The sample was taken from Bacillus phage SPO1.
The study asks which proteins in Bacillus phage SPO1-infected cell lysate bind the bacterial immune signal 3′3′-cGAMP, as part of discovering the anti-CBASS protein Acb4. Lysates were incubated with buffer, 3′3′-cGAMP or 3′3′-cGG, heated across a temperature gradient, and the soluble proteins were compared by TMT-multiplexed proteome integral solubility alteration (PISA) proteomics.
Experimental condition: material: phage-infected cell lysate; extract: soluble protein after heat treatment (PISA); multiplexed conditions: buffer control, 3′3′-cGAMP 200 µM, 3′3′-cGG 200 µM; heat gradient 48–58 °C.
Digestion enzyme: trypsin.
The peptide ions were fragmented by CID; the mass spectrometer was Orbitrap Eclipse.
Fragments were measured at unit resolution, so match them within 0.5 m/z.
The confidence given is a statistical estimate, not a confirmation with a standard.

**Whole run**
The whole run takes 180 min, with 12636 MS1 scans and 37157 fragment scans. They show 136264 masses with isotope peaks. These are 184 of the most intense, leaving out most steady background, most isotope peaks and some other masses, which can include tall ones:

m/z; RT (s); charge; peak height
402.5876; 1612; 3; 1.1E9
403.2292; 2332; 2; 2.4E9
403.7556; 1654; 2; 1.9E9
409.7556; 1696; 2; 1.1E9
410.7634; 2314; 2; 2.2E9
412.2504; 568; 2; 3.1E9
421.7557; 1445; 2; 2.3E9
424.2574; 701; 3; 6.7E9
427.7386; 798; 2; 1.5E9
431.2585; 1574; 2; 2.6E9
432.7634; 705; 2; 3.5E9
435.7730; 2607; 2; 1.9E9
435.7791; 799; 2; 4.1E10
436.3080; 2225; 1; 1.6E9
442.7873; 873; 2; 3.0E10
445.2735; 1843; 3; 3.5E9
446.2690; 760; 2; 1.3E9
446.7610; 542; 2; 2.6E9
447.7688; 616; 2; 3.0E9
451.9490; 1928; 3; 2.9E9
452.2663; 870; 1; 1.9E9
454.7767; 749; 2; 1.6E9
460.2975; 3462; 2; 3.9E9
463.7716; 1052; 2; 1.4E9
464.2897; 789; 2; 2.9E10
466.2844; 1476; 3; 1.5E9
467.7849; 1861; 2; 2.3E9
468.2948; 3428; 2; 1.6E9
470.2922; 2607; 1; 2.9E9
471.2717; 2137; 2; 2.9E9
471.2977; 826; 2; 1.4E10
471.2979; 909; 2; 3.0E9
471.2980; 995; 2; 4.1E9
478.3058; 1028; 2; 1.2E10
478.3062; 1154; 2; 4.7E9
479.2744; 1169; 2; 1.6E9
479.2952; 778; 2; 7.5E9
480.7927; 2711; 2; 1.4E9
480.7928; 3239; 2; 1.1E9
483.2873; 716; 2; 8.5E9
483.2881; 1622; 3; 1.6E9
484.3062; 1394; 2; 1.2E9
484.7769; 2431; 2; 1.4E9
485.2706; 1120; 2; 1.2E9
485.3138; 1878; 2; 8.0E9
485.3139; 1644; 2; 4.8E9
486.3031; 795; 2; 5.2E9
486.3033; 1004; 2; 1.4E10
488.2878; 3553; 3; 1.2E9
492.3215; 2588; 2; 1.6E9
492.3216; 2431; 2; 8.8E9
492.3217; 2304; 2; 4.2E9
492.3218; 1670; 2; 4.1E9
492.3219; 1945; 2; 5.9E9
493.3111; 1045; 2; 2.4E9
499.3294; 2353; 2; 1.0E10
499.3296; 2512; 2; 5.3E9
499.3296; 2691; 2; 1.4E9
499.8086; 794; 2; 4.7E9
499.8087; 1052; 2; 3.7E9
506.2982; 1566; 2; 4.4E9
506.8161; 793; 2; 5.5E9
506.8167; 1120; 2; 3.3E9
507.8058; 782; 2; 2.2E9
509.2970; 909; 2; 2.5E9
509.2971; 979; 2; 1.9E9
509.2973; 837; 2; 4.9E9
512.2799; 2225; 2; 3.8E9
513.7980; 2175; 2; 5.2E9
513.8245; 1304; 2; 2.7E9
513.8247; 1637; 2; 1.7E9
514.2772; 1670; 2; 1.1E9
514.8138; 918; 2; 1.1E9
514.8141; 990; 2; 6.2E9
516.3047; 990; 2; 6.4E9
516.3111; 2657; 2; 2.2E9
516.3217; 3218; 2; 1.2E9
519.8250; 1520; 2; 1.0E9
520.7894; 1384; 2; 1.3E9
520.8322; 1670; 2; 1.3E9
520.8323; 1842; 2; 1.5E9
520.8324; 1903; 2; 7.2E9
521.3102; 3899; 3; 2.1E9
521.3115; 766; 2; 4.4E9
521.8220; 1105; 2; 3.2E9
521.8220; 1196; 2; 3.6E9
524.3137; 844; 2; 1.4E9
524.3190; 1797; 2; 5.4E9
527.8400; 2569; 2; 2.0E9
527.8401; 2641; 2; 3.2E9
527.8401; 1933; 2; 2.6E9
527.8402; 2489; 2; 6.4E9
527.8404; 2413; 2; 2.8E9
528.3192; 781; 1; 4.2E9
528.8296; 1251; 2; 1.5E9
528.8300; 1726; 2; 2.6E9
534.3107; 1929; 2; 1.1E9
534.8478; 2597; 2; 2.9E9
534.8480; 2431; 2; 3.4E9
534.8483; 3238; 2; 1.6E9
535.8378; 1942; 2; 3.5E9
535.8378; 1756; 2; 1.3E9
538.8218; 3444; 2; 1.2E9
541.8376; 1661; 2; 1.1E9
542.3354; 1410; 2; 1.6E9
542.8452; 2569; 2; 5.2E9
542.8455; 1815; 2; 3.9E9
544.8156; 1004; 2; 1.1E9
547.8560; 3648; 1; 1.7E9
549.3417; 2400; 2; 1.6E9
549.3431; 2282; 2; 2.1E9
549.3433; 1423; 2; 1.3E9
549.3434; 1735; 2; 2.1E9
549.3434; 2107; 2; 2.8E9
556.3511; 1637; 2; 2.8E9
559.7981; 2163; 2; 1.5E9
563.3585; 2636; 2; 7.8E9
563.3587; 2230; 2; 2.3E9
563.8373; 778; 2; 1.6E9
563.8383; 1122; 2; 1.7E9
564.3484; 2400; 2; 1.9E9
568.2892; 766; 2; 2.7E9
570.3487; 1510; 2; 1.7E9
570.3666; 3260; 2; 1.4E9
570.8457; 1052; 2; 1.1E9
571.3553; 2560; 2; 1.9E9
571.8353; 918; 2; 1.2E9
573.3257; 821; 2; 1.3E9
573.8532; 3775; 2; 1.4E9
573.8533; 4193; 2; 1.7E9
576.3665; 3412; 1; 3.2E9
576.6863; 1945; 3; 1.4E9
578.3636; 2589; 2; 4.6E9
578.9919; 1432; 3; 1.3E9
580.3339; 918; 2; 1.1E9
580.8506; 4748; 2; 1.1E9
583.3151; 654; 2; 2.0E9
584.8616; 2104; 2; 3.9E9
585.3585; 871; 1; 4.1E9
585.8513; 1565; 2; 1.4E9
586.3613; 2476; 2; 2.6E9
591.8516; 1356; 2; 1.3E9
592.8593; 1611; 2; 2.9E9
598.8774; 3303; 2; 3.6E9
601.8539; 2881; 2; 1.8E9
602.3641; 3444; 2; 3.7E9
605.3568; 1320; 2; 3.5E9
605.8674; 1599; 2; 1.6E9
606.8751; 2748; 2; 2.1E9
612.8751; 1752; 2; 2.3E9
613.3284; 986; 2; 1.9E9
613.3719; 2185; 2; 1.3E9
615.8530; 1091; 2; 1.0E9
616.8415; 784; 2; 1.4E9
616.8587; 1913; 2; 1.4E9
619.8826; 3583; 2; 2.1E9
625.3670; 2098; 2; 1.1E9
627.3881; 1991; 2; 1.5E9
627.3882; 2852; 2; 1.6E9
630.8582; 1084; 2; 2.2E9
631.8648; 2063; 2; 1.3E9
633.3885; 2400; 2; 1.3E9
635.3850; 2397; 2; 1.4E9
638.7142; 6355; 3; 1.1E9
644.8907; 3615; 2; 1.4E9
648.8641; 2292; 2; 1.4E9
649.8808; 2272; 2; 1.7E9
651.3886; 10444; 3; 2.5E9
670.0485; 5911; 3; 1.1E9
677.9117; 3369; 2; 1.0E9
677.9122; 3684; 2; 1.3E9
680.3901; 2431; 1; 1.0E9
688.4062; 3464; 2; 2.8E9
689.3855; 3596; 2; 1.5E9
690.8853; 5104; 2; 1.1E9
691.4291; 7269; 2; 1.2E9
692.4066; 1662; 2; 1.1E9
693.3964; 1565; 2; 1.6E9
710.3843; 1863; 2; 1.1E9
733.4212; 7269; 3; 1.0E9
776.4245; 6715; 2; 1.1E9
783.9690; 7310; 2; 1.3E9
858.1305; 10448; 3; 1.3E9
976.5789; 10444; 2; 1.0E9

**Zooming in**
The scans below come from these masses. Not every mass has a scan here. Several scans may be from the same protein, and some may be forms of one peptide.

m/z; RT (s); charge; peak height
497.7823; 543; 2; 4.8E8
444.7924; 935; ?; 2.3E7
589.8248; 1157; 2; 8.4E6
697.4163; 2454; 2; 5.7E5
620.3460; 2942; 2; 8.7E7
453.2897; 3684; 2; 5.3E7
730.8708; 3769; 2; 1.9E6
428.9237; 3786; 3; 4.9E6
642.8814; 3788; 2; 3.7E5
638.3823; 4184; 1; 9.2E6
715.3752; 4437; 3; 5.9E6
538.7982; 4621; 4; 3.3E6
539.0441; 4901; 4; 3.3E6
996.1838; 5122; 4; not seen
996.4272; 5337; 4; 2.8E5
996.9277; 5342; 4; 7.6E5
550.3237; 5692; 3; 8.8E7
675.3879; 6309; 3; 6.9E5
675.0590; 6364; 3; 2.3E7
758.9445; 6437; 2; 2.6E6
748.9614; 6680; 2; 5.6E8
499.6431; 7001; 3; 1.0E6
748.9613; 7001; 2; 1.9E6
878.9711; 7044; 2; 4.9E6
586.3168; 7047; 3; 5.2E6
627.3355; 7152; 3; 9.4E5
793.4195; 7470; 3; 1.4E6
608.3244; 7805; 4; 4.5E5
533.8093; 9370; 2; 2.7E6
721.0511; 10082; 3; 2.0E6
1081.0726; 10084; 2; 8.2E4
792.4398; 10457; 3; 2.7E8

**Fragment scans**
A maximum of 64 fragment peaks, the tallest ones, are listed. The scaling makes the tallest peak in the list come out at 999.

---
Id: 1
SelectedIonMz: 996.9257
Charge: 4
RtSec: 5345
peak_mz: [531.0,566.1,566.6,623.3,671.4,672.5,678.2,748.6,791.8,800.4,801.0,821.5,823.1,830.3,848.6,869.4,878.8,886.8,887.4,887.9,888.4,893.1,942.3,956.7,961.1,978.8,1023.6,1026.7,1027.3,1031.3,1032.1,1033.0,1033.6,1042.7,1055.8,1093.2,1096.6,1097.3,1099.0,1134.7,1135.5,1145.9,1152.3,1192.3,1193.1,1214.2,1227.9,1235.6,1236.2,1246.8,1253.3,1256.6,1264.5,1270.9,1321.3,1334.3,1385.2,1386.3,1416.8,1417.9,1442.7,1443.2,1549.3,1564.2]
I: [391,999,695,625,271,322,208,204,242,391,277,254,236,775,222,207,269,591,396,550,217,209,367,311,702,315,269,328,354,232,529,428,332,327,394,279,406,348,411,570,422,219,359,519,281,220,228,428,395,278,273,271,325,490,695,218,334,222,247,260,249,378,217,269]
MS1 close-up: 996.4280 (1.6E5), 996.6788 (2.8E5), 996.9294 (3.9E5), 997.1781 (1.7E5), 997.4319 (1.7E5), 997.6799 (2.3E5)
First choice: (tmtpro)-N(deam)GGGSGSGGYNEGNSGGGQYFGGGQNDNPFGGNQNNQR selected as M+2
Conf.: very weak
Lower-ranked matches: (tmtpro)-NGGGSGSGGYNEGNSGGGQYFGGGQN(deam)DNPFGGNQNNQR selected as M+2 [very weak]; (tmtpro)-NGGGSGSGGYNEGNSGGGQYFGGGQNDN(deam)PFGGNQNNQR selected as M+2 [very weak]; (tmtpro)-NGGGSGSGGYNEGN(deam)SGGGQYFGGGQNDNPFGGNQNNQR selected as M+2 [very weak]
Identified fragments (first sequence):
y4	531.0
b5	678.2
b15^2	801.0
y7	830.3
y8-H2O	869.4
y8	887.4
y18^2	961.1
b20^2	1032.1
y19^2	1042.7
b21-H2O^2	1096.6
y23^2	1192.3
y24^2	1235.6
y26^2	1321.3
y28^2	1442.7

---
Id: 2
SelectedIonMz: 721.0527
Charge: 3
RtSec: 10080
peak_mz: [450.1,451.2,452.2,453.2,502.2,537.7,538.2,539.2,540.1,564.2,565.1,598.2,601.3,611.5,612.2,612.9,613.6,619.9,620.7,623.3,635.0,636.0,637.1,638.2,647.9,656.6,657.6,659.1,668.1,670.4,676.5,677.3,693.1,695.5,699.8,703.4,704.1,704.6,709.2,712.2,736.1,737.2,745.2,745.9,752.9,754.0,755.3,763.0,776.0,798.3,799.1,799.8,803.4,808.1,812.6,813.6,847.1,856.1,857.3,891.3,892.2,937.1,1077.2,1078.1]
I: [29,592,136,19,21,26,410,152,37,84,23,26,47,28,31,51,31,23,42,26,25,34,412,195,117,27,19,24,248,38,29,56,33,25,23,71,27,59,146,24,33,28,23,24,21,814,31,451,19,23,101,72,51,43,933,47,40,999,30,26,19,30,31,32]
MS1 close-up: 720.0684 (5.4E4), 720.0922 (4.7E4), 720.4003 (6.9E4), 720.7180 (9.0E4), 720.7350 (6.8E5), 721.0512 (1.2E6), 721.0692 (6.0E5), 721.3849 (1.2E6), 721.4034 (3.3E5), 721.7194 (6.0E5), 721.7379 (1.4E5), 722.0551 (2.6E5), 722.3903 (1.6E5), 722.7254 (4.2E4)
First choice: (tmtpro)-ENEVDWFNSVVSK(tmtpro)
Conf.: very strong
Lower-ranked matches: none in contention
Identified fragments:
y1	451.2
y1 M+1	452.2
y2	538.2
y3	637.1
y3 M+1	638.2
b3	677.3
b10-H2O^2	754.0
b10^2	763.0
b11^2	812.6
b12^2	856.1
b5	891.3

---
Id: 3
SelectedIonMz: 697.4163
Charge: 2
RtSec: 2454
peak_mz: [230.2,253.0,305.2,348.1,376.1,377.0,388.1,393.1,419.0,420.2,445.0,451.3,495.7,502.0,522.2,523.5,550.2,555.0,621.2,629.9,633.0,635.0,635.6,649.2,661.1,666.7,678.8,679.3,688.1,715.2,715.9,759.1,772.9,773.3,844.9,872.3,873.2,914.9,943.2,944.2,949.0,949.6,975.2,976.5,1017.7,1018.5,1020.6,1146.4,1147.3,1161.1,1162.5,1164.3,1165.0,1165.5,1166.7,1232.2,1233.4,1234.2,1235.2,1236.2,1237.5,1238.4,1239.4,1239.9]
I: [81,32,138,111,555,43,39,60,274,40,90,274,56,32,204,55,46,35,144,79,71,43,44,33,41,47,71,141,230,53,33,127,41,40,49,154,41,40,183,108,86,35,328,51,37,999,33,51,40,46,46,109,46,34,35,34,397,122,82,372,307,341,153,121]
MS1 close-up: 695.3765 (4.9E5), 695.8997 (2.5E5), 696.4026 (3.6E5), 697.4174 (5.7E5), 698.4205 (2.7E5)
First choice: (tmtpro)-NPQEAVK(tmtpro)
Conf.: weak
Lower-ranked matches: none in contention
Identified fragments:
y4^2	376.1
b1	419.0
b1 M+1	420.2
y1	451.3
y2	550.2
y3	621.2
precursor-H2O^2	688.1
b4	773.3
b6	943.2
b6 M+1	944.2
y6	975.2

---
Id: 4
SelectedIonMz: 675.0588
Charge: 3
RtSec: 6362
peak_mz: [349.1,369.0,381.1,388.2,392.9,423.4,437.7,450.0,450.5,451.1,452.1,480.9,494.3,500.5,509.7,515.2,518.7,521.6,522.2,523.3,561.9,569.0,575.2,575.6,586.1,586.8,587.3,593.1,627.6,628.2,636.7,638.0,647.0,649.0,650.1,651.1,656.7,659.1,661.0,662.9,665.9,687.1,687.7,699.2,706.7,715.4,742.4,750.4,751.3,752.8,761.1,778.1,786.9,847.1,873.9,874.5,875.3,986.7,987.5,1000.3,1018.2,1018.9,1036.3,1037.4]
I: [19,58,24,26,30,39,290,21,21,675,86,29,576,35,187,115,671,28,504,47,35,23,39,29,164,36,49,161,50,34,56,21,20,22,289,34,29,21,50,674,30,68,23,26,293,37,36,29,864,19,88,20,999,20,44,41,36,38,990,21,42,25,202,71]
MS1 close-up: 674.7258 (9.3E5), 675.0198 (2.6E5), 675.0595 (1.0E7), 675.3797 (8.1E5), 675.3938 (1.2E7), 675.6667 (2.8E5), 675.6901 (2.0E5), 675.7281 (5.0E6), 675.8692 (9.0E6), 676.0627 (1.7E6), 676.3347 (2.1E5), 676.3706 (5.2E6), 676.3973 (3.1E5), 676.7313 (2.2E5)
First choice: (tmtpro)-AAAENIIPTSTGAAK(tmtpro)
Conf.: very strong
Lower-ranked matches: none in contention
Identified fragments:
b6^2	437.7
y1	451.1
y1 M+1	452.1
b7^2	494.3
y8-H2O^2	509.7
y8^2	518.7
y2	522.2
y2 M+1	523.3
y3 or b9^2	593.1
y4	650.1
y4 M+1	651.1
b12-H2O^2	706.7
y5	751.3
b5	761.1
b14^2	786.9
b6	874.5
b7	987.5
y8	1036.3
y8 M+1	1037.4

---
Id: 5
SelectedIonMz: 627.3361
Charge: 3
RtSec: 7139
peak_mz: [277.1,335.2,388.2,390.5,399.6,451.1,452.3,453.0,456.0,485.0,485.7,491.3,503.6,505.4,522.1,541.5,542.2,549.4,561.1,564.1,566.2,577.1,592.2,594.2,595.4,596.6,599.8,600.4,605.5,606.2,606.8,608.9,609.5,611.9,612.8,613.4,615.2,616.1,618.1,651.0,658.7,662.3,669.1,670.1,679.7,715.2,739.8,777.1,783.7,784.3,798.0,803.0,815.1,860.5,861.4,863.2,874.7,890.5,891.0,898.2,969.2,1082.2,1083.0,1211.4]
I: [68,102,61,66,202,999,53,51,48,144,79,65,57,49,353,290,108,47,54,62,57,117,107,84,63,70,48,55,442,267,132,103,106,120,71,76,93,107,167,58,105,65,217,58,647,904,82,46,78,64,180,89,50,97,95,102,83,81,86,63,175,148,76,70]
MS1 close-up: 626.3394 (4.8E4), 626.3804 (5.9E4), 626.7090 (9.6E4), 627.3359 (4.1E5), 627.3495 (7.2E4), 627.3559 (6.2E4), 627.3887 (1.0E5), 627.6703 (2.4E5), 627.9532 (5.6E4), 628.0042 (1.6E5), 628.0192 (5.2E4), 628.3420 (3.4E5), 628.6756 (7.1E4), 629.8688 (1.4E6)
First choice: unknown

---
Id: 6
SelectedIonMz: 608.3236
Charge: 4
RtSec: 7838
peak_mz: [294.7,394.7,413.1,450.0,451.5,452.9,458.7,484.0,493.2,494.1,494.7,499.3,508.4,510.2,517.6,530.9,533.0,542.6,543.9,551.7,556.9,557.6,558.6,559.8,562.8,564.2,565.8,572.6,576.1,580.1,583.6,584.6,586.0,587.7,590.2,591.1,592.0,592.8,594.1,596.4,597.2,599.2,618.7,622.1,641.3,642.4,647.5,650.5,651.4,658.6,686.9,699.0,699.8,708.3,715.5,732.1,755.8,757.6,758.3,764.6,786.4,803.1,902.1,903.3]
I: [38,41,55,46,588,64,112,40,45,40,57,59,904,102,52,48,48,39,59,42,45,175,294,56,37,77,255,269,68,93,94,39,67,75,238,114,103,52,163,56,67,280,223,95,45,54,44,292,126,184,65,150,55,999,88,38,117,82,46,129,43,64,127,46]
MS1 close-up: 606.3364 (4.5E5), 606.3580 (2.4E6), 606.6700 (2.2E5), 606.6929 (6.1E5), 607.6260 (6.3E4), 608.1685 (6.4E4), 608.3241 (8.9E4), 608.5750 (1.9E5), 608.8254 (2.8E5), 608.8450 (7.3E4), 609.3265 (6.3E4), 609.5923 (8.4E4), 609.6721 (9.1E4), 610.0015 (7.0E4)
First choice: (tmtpro)-TSFDM(ox)IDGEVVQTVHK(tmtpro)
Conf.: very strong
Lower-ranked matches: none in contention
Identified fragments:
y1	451.5
y6^2 or b6^2	508.4
b10^2 or y10^2	708.3

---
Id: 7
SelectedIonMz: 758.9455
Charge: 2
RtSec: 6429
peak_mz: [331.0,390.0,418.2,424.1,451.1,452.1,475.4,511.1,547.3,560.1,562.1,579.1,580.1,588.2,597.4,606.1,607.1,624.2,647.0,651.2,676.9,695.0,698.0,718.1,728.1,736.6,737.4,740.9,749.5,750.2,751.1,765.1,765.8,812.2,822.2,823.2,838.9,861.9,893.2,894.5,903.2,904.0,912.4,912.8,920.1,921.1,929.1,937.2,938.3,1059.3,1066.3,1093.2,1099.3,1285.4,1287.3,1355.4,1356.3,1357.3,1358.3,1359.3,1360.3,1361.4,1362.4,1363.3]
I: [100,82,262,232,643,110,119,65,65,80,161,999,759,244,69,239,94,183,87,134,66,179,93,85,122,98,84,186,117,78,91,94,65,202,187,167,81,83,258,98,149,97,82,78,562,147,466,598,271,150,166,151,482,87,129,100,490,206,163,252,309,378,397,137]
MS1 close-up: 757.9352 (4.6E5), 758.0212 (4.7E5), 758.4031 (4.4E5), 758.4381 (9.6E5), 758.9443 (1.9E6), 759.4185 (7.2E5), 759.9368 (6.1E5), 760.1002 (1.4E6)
First choice: (tmtpro)-LGIYADEK(tmtpro)
Conf.: very strong
Lower-ranked matches: none in contention
Identified fragments:
a1	390.0
b1	418.2
y1	451.1
y1 M+1	452.1
a3	560.1
y2-H2O	562.1
b3	588.2
y3	695.0
precursor-H2O^2	749.5
b4	751.1
b5	822.2
y5	929.1
b6	937.2
b6 M+1	938.3
b7	1066.3
y7	1099.3

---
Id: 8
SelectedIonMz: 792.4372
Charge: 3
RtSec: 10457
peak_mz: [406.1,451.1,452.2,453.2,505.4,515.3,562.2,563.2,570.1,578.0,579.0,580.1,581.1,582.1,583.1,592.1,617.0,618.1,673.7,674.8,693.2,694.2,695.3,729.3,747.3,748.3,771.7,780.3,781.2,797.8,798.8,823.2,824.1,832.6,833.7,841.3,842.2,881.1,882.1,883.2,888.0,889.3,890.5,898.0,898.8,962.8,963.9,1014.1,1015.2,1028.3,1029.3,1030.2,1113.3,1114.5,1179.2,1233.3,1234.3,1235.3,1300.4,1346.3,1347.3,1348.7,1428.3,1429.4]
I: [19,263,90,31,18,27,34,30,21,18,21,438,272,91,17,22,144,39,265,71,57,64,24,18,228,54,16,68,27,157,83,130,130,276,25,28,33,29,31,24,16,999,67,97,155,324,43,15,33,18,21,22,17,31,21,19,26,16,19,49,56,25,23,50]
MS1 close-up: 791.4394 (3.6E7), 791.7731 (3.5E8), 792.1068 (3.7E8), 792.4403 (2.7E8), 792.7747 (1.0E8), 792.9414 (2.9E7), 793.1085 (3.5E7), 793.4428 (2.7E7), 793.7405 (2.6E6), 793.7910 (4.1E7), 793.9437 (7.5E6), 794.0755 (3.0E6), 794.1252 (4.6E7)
First choice: (tmtpro)-SLSPLDEDAIFTSLEK(tmtpro) selected as M+2
Conf.: strong
Lower-ranked matches: none in contention
Identified fragments:
y1	451.1
y1 M+1	452.2
y2-H2O	562.2
y2	580.1
b3	592.1
b9^2	617.0
b10^2	673.7
y3	693.2
b11^2	747.3
y4	780.3
y4 M+1	781.2
b12^2	797.8
a6	889.3
b14^2	898.0

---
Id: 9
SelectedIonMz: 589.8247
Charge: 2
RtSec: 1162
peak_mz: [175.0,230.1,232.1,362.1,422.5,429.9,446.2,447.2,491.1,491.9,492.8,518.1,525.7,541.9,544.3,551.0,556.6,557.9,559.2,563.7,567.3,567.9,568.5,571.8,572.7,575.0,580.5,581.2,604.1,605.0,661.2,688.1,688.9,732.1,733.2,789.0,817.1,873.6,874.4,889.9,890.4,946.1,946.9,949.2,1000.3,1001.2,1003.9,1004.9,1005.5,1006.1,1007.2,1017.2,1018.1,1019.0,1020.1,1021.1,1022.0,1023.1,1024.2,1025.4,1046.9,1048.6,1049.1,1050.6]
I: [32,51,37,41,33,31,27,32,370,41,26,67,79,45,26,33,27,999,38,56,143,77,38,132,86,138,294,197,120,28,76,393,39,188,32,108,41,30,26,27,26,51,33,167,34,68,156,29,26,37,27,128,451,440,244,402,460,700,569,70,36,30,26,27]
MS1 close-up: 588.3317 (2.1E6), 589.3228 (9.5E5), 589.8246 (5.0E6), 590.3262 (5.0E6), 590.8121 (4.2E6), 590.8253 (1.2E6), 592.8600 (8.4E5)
First choice: (tmtpro)-GEIGAGTNR
Conf.: very strong
Lower-ranked matches: none in contention
Identified fragments:
y1	175.0
b1	362.1
y4-NH3	429.9
b2	491.1
b2 M+1	491.9
y5	518.1
y6	575.0
precursor-H2O^2	580.5
b3	604.1
b3 M+1	605.0
b4	661.2
y7	688.1
y7 M+1	688.9
b5	732.1
b5 M+1	733.2
y8	817.1

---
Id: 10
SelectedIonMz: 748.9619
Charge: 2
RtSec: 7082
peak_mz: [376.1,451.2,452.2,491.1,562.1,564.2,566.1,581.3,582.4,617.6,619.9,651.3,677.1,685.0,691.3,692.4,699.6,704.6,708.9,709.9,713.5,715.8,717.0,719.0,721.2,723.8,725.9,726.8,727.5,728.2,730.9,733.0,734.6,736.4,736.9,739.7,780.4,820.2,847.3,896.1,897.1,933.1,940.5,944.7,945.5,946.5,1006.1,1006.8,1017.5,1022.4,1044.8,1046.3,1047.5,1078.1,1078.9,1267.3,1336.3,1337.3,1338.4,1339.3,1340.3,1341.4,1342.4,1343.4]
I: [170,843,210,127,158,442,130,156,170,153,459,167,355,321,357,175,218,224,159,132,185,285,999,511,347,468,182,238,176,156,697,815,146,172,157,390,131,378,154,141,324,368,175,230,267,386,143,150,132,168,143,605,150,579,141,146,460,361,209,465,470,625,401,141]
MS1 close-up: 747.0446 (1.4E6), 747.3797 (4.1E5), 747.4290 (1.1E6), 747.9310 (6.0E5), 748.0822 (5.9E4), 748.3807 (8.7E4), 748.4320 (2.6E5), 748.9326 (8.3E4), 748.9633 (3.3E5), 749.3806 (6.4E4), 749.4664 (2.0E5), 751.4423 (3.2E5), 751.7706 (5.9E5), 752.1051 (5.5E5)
First choice: (tmtpro)-SVAEEIIK(tmtpro)
Conf.: very strong
Lower-ranked matches: none in contention
Identified fragments:
y1	451.2
y1 M+1	452.2
b2	491.1
b3	562.1
y2	564.2
y3	677.1
b4	691.3
b4 M+1	692.4
precursor-H2O^2	739.7
b5	820.2
b6	933.1
y6	1006.1
b7	1046.3
b7 M+1	1047.5

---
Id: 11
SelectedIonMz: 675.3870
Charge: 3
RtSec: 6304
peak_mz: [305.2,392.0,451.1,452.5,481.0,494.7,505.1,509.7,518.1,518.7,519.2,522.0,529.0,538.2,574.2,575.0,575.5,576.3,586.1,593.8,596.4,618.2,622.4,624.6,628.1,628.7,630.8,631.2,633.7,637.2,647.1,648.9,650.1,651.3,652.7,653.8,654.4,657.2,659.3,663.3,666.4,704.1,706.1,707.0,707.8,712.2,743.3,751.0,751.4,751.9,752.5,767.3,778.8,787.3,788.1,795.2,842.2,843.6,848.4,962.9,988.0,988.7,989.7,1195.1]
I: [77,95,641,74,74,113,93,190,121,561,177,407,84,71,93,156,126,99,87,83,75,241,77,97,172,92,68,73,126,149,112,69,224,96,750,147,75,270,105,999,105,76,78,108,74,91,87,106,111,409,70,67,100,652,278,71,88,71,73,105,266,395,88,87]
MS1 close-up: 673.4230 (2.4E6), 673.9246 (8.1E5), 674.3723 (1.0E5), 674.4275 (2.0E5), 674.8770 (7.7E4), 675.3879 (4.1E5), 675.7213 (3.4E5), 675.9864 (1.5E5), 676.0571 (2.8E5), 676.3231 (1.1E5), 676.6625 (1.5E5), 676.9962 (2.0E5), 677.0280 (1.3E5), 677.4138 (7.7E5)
Against scan 4, this peptide measures about 0.98 Da heavier. The peaks in common include that scan's b7^2, b14^2, y1, y2, y4, y5 and y8^2.
First choice: (tmtpro)-AAAEN(deam)IIPTSTGAAK(tmtpro)
Conf.: strong
Lower-ranked matches: none in contention
Identified fragments:
y1	451.1
b7^2	494.7
y2-NH3	505.1
b3	518.1
y8^2	518.7
y2	522.0
y9^2	575.5
b9^2	593.8
b10^2	637.2
b4	647.1
y4	650.1
y5	751.4
b13^2	751.9
b14^2	787.3

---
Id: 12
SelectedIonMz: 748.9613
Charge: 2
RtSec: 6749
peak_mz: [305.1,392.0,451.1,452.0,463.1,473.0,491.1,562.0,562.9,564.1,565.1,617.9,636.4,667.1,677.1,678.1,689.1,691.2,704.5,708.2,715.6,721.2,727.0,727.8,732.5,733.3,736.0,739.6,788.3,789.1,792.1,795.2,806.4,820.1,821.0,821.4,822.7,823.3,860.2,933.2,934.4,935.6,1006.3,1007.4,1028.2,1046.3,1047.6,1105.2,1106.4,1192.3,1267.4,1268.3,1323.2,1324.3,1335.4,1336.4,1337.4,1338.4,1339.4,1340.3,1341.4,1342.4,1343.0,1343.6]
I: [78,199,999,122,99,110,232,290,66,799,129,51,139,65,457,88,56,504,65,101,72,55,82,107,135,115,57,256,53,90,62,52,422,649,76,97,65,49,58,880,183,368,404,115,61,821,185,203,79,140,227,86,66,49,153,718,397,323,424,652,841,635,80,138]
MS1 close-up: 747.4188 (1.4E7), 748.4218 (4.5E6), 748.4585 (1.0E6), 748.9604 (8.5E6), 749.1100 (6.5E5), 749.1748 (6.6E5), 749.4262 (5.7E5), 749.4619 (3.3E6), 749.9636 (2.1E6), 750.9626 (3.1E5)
The same precursor as scan 10, but 6 min earlier. The peaks in common include scan 10's b4, b5, b6, b7, y1, y2, y3 and y6.
First choice: (tmtpro)-SVAEEIIK(tmtpro)
Conf.: very strong
Lower-ranked matches: none in contention
Identified fragments:
b1	392.0
y1	451.1
y1 M+1	452.0
a2	463.1
b2-H2O	473.0
b2	491.1
b3	562.0
b3 M+1	562.9
y2	564.1
y2 M+1	565.1
y3	677.1
y3 M+1	678.1
b4	691.2
precursor-H2O^2	739.6
y4-H2O	788.3
y4-NH3	789.1
a5	792.1
y4	806.4
b5	820.1
b5 M+1	821.0
b6	933.2
b6 M+1	934.4
y5	935.6
y6	1006.3
y6 M+1	1007.4
b7-H2O	1028.2
b7	1046.3
y7	1105.2
y7 M+1	1106.4

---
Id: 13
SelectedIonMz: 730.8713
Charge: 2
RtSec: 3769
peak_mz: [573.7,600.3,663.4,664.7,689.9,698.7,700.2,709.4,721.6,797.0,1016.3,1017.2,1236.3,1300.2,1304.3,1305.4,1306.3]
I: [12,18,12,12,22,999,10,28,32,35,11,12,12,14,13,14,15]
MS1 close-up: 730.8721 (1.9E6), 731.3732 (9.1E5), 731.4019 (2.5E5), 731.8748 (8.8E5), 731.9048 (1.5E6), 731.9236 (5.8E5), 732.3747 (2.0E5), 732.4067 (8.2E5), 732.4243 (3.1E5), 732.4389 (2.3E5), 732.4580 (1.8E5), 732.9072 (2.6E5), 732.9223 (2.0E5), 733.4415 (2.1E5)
First choice: (tmtpro)-SYLEVM(ox)NER
Conf.: very weak
Lower-ranked matches: none in contention
Identified fragments:
precursor-H2O^2	721.6

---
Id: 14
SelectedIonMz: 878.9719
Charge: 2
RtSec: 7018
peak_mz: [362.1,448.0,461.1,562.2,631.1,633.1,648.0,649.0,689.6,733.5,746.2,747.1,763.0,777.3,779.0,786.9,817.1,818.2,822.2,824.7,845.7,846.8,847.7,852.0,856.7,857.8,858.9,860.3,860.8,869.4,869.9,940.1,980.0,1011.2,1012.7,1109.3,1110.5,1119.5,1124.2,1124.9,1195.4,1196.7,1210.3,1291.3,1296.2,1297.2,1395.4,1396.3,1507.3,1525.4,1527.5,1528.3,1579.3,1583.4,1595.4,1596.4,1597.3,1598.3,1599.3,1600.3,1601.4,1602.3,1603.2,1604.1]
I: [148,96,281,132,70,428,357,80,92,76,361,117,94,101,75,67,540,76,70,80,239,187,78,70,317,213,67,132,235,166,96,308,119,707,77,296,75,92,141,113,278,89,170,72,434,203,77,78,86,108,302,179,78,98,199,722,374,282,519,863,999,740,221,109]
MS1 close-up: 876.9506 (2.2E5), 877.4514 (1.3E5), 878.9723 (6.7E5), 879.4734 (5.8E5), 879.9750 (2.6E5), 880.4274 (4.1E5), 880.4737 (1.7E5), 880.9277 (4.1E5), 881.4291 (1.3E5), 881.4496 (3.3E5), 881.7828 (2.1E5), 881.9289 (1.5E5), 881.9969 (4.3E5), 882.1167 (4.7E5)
First choice: (tmtpro)-GVTAIAYETVSEGR
Conf.: very strong
Lower-ranked matches: none in contention
Identified fragments:
b1	362.1
y4	448.0
b2	461.1
b3	562.2
y6-NH3	631.1
b4	633.1
y6	648.0
y6 M+1	649.0
b5	746.2
b5 M+1	747.1
y7	777.3
b6	817.1
b6 M+1	818.2
precursor-H2O^2	869.9
y8	940.1
y9	1011.2
b8	1109.3
y10	1124.2
y11	1195.4
b9	1210.3
b10-H2O	1291.3
y12	1296.2
y12 M+1	1297.2
y13	1395.4
b11	1396.3
b12	1525.4

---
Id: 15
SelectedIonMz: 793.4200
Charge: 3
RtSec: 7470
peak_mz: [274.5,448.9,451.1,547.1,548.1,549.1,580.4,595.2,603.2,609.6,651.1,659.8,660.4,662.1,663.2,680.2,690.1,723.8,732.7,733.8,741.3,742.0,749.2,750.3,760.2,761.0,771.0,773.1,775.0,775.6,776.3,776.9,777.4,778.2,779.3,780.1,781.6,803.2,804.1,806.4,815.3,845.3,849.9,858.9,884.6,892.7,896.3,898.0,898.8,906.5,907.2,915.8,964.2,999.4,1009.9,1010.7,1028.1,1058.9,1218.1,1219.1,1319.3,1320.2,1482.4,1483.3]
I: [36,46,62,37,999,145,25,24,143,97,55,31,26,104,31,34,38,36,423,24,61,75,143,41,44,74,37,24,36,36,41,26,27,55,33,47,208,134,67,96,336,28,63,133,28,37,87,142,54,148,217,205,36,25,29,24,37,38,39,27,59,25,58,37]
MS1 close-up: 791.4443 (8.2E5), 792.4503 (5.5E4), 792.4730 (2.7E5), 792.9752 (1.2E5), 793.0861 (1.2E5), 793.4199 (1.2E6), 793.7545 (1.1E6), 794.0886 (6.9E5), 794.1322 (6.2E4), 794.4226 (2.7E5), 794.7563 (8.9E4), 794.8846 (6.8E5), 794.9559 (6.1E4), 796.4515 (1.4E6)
First choice: (tmtpro)-GQISIN(deam)GNETYFSNPK(tmtpro)
Conf.: moderate
Lower-ranked matches: (tmtpro)-GQISINGN(deam)ETYFSNPK(tmtpro) [very weak]
These differ only in where the modification sits.
Identified fragments (first sequence):
y2^2	274.5
y1	451.1
y2	548.1
y2 M+1	549.1
b3	603.2
b9^2	609.6
b10-H2O^2	651.1
y3	662.1
y3 M+1	663.2
b4	690.1
b11-H2O^2	732.7
y4	749.2
y4 M+1	750.3
b5	803.2
b5 M+1	804.1
b12-H2O^2	806.4
b12^2	815.3
b13^2	858.9
y5	896.3
b14-H2O^2	906.5
b14^2	915.8
b15^2	964.2
b11	1482.4
b11 M+1	1483.3

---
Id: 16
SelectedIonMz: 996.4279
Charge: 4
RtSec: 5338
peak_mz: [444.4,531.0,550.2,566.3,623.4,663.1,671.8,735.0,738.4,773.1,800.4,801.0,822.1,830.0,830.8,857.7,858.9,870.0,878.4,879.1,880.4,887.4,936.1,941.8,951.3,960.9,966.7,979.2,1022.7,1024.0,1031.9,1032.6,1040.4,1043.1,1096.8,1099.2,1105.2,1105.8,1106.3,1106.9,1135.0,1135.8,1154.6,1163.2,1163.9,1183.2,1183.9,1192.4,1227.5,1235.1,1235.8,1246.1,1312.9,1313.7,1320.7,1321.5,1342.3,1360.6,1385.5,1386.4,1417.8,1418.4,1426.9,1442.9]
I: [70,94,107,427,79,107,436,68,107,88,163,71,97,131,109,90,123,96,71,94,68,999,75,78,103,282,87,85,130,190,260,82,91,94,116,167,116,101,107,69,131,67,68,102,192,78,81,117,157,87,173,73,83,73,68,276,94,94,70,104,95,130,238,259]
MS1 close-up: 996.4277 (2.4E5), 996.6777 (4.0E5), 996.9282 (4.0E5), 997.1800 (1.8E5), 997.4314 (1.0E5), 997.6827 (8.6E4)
First choice: (tmtpro)-N(deam)GGGSGSGGYNEGNSGGGQYFGGGQNDNPFGGNQNNQR
Conf.: strong
Lower-ranked matches: none in contention
Identified fragments:
y8^2	444.4
y4	531.0
y10^2	566.3
y11^2	623.4
b12^2	671.8
b6	735.0
y6	773.1
b7	822.1
y16^2	858.9
b8	879.1
y8	887.4
b9	936.1
y18^2	960.9
b20^2	1031.9
b10	1099.2
b21^2	1105.2
y21^2	1135.0
y22-H2O^2	1154.6
y22^2	1163.9
y23^2	1192.4
y24^2	1235.8
b25-H2O^2	1246.1
y26^2	1321.5
y12	1360.6
y27^2	1385.5
b28^2	1426.9
y28^2	1442.9

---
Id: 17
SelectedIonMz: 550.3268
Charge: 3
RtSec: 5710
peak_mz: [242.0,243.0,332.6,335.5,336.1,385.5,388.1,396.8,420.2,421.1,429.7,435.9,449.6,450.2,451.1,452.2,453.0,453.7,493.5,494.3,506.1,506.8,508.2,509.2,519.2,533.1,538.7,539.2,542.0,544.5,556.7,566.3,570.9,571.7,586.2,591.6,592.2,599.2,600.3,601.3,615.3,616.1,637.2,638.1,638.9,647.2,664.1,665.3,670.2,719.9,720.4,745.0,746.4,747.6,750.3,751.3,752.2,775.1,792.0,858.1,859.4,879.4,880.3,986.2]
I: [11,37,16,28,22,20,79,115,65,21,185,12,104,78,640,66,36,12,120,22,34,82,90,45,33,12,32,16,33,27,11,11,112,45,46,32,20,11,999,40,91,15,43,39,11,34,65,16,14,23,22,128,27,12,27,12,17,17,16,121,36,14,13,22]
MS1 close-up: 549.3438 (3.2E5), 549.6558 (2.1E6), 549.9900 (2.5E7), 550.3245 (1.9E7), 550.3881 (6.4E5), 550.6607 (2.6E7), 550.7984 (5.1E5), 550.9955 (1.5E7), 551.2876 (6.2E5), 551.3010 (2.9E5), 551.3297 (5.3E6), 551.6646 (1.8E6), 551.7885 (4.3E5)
First choice: (tmtpro)-DHLVSREGK(tmtpro)
Conf.: weak
Lower-ranked matches: none in contention
Identified fragments:
b3^2	335.5
y4^2	396.8
b1	420.2
b1 M+1	421.1
y1	451.1
y1 M+1	452.2
b6^2	506.8
y2	508.2
b7^2	570.9
b8^2	600.3
y8^2	615.3
y3	637.2

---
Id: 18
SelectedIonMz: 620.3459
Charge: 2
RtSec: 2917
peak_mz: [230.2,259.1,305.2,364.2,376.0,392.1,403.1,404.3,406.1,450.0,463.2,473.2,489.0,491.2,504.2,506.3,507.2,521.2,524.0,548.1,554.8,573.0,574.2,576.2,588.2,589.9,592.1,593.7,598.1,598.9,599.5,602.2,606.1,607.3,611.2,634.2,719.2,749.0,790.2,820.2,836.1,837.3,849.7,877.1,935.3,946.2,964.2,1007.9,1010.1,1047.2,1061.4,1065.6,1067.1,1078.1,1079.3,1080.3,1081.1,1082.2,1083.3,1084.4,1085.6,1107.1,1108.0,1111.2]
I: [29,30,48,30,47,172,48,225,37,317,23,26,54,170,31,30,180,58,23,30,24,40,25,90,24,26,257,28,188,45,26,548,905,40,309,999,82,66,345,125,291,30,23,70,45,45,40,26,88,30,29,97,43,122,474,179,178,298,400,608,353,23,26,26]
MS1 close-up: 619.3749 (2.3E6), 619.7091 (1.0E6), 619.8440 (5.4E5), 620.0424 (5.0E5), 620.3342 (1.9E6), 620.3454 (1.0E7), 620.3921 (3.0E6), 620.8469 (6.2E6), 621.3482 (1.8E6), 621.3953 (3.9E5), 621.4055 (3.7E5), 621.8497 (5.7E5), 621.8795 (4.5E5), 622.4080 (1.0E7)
First choice: (tmtpro)-VSDLTGSTR
Conf.: very strong
Lower-ranked matches: none in contention
Identified fragments:
y2-NH3	259.1
a1	376.0
y4-NH3	403.1
b1	404.3
a2	463.2
b2-H2O	473.2
b2	491.2
y5	521.2
b3-H2O	588.2
b3	606.1
precursor-H2O^2	611.2
y6	634.2
b4	719.2
b5	820.2
y8	836.1
y8 M+1	837.3
b7-H2O	946.2
b7	964.2
b8-H2O	1047.2
b8	1065.6

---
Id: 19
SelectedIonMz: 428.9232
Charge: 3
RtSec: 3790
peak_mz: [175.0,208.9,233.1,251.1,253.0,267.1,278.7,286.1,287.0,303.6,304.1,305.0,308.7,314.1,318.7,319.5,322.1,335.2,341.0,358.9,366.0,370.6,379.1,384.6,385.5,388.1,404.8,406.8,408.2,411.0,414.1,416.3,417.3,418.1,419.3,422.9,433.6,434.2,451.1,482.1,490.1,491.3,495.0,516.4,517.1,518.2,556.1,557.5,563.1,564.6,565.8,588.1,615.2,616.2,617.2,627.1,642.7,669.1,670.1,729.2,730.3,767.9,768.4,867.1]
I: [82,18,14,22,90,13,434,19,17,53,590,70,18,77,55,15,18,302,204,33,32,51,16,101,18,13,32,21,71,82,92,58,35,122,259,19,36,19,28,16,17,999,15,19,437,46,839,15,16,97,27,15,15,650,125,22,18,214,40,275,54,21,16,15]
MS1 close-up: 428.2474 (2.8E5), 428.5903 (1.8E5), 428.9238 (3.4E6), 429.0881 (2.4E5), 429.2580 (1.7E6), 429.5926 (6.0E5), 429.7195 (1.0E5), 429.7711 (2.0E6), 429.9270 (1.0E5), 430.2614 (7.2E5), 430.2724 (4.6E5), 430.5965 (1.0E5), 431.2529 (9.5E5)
First choice: (tmtpro)-IVVIHDER
Conf.: very strong
Lower-ranked matches: none in contention
Identified fragments:
y1	175.0
y4^2	278.7
y2	304.1
y5^2	335.2
y6^2	384.6
b1	418.1
y3	419.3
b5^2	433.6
b6^2	491.3
b2	517.1
b2 M+1	518.2
y4	556.1
b3	616.2
b3 M+1	617.2
y5	669.1
y5 M+1	670.1
b4	729.2
b4 M+1	730.3

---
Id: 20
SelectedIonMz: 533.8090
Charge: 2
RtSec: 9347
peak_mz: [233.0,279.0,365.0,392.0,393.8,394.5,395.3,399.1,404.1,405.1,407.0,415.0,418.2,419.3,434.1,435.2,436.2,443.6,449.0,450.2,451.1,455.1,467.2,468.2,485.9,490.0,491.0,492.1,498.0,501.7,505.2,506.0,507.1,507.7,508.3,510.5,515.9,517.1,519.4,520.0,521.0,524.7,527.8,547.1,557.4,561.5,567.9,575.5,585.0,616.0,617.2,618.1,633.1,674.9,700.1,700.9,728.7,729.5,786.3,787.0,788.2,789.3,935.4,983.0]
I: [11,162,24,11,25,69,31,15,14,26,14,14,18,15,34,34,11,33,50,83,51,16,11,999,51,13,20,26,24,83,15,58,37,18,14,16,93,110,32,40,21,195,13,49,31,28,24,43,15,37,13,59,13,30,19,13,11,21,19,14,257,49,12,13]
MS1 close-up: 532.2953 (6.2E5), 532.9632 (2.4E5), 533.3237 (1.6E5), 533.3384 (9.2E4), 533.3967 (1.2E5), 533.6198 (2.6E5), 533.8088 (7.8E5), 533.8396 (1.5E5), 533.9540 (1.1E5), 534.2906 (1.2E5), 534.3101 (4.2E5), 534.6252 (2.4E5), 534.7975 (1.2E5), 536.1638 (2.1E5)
First choice: (tmtpro)-EIAGLM(ox)L
Conf.: very strong
Lower-ranked matches: none in contention
Identified fragments:
y2	279.0
b1	434.1
y4	449.0
y5	520.0
precursor-H2O^2	524.7
b2	547.1
b3	618.1
b5	788.2
b5 M+1	789.3

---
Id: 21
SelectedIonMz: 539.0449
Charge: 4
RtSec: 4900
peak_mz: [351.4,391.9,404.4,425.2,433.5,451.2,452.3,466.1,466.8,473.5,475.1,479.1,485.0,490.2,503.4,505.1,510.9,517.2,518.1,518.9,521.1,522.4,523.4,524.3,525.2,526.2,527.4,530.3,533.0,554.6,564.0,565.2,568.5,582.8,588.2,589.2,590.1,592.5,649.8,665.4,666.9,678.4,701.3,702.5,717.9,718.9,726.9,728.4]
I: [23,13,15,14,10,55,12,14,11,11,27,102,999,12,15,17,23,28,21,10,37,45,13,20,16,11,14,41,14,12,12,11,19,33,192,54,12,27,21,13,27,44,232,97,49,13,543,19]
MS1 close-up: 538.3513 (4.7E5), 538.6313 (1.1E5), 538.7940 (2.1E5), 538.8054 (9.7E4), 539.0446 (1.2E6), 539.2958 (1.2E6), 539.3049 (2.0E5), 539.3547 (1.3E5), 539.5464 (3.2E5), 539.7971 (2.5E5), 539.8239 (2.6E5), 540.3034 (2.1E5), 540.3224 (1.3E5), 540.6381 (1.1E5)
First choice: (tmtpro)-VLAIPGNHDDHN(deam)NK(tmtpro)
Conf.: weak
Lower-ranked matches: (tmtpro)-VLAIPGN(deam)HDDHNNK(tmtpro) [very weak]; (tmtpro)-VLAIPGNHDDHNN(deam)K(tmtpro) [very weak]
These differ only in where the modification sits.
Identified fragments (first sequence):
y1	451.2
y1 M+1	452.3
y10^3 or b7^2	485.0
b2	517.2
b3	588.2
b3 M+1	589.2
y8^2	649.8
y9^2	678.4
b4	701.3
y10^2	726.9

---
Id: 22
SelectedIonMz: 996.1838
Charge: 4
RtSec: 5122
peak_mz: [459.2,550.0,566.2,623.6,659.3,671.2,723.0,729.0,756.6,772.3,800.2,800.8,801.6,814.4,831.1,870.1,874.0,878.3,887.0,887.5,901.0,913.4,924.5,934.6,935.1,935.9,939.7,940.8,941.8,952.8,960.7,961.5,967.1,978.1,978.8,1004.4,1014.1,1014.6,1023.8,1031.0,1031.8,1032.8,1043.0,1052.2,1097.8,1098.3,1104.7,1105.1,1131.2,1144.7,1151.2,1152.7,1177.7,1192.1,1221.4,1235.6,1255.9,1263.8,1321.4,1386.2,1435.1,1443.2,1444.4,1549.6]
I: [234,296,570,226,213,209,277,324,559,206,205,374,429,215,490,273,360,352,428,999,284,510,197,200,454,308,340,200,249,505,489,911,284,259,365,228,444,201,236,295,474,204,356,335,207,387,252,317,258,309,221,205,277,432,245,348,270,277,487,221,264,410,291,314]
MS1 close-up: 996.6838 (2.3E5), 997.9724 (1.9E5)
Compared with scan 16, this peptide measures about 0.98 Da lighter. Recurring here: that scan's b20^2, b21^2, y8, y10^2, y23^2, y24^2 and y26^2.
First choice: (tmtpro)-NGGGSGSGGYNEGNSGGGQYFGGGQNDNPFGGNQNNQR
Conf.: strong
Lower-ranked matches: none in contention
Identified fragments:
y10^2	566.2
y5	659.3
b15^2	800.2
b8	878.3
y8	887.0
b9	935.1
b9 M+1	935.9
b20^2	1031.8
b10	1098.3
b21^2	1105.1
y10	1131.2
y23^2	1192.1
y24^2	1235.6
y26^2	1321.4

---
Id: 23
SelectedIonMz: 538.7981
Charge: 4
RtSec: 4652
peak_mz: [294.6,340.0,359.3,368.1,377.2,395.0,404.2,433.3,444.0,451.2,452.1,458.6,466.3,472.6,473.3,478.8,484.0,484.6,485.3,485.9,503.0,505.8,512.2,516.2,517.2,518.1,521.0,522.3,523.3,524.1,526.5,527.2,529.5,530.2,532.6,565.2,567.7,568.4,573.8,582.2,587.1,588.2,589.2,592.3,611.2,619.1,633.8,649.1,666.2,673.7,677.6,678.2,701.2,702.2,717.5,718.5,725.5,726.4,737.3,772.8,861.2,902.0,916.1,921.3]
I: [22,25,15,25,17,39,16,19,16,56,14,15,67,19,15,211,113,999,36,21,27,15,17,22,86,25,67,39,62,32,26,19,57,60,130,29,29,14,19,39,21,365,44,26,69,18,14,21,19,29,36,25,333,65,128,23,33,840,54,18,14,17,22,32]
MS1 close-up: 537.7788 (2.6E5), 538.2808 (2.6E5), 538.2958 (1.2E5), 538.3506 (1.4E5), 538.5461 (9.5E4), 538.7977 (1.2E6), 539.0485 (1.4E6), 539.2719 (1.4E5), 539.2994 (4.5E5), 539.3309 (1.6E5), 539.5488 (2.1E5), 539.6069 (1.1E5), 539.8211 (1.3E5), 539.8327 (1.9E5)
First choice: (tmtpro)-VLAIPGNHDDHNNK(tmtpro)
Conf.: very strong
Lower-ranked matches: none in contention
Identified fragments:
y1	451.2
y1 M+1	452.1
y10-H2O^3 or y10-NH3^3	478.8
y10^3	484.6
b2	517.2
b2 M+1	518.1
y2	565.2
b3	588.2
b3 M+1	589.2
y7^2	592.3
b9^2	611.2
b4	701.2
b4 M+1	702.2
y10-H2O^2	717.5
y10^2	726.4
b11^2	737.3

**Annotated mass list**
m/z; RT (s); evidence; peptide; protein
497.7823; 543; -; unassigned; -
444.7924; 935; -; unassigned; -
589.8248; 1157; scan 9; (tmtpro)-GEIGAGTNR; -
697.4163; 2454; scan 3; (tmtpro)-NPQEAVK(tmtpro) (only a guess); -
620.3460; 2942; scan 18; (tmtpro)-VSDLTGSTR; Gp21.3 (B6V2S2)
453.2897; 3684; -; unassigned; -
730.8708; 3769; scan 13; (tmtpro)-SYLEVM(ox)NER (only a guess); -
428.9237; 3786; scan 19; (tmtpro)-IVVIHDER; -
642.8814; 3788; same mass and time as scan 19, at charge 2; (tmtpro)-IVVIHDER; -
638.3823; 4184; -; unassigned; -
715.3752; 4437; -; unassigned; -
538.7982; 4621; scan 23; (tmtpro)-VLAIPGNHDDHNNK(tmtpro); Gp21.3 (B6V2S2)
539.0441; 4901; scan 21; (tmtpro)-VLAIPGNHDDHN(deam)NK(tmtpro) (site uncertain); Gp21.3 (B6V2S2)
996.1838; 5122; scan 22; (tmtpro)-NGGGSGSGGYNEGNSGGGQYFGGGQNDNPFGGNQNNQR; -
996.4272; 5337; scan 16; (tmtpro)-N(deam)GGGSGSGGYNEGNSGGGQYFGGGQNDNPFGGNQNNQR; -
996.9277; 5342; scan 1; (tmtpro)-N(deam)GGGSGSGGYNEGNSGGGQYFGGGQNDNPFGGNQNNQR selected as M+2 (only a guess); -
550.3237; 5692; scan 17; (tmtpro)-DHLVSREGK(tmtpro) (only a guess); -
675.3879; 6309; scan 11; (tmtpro)-AAAEN(deam)IIPTSTGAAK(tmtpro); -
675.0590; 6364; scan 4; (tmtpro)-AAAENIIPTSTGAAK(tmtpro); -
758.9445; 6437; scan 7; (tmtpro)-LGIYADEK(tmtpro); -
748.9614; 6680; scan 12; (tmtpro)-SVAEEIIK(tmtpro); -
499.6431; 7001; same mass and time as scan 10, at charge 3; (tmtpro)-SVAEEIIK(tmtpro); -
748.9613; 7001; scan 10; (tmtpro)-SVAEEIIK(tmtpro); -
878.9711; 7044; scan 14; (tmtpro)-GVTAIAYETVSEGR; -
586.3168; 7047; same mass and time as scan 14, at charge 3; (tmtpro)-GVTAIAYETVSEGR; -
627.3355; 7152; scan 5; unassigned; -
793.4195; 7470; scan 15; (tmtpro)-GQISIN(deam)GNETYFSNPK(tmtpro) (site uncertain); -
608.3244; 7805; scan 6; (tmtpro)-TSFDM(ox)IDGEVVQTVHK(tmtpro); -
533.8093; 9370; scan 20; (tmtpro)-EIAGLM(ox)L; -
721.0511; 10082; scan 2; (tmtpro)-ENEVDWFNSVVSK(tmtpro); Gp21.3 (B6V2S2)
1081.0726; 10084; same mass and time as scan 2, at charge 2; (tmtpro)-ENEVDWFNSVVSK(tmtpro); Gp21.3 (B6V2S2)
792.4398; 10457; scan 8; (tmtpro)-SLSPLDEDAIFTSLEK(tmtpro) selected as M+2; -

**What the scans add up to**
- Scans 2, 18, 21 and 23: 3 peptides of Gp21.3 (21.3, B6V2S2). These scans cover residues 20-28, 86-99 and 295-307 of its 364 residues.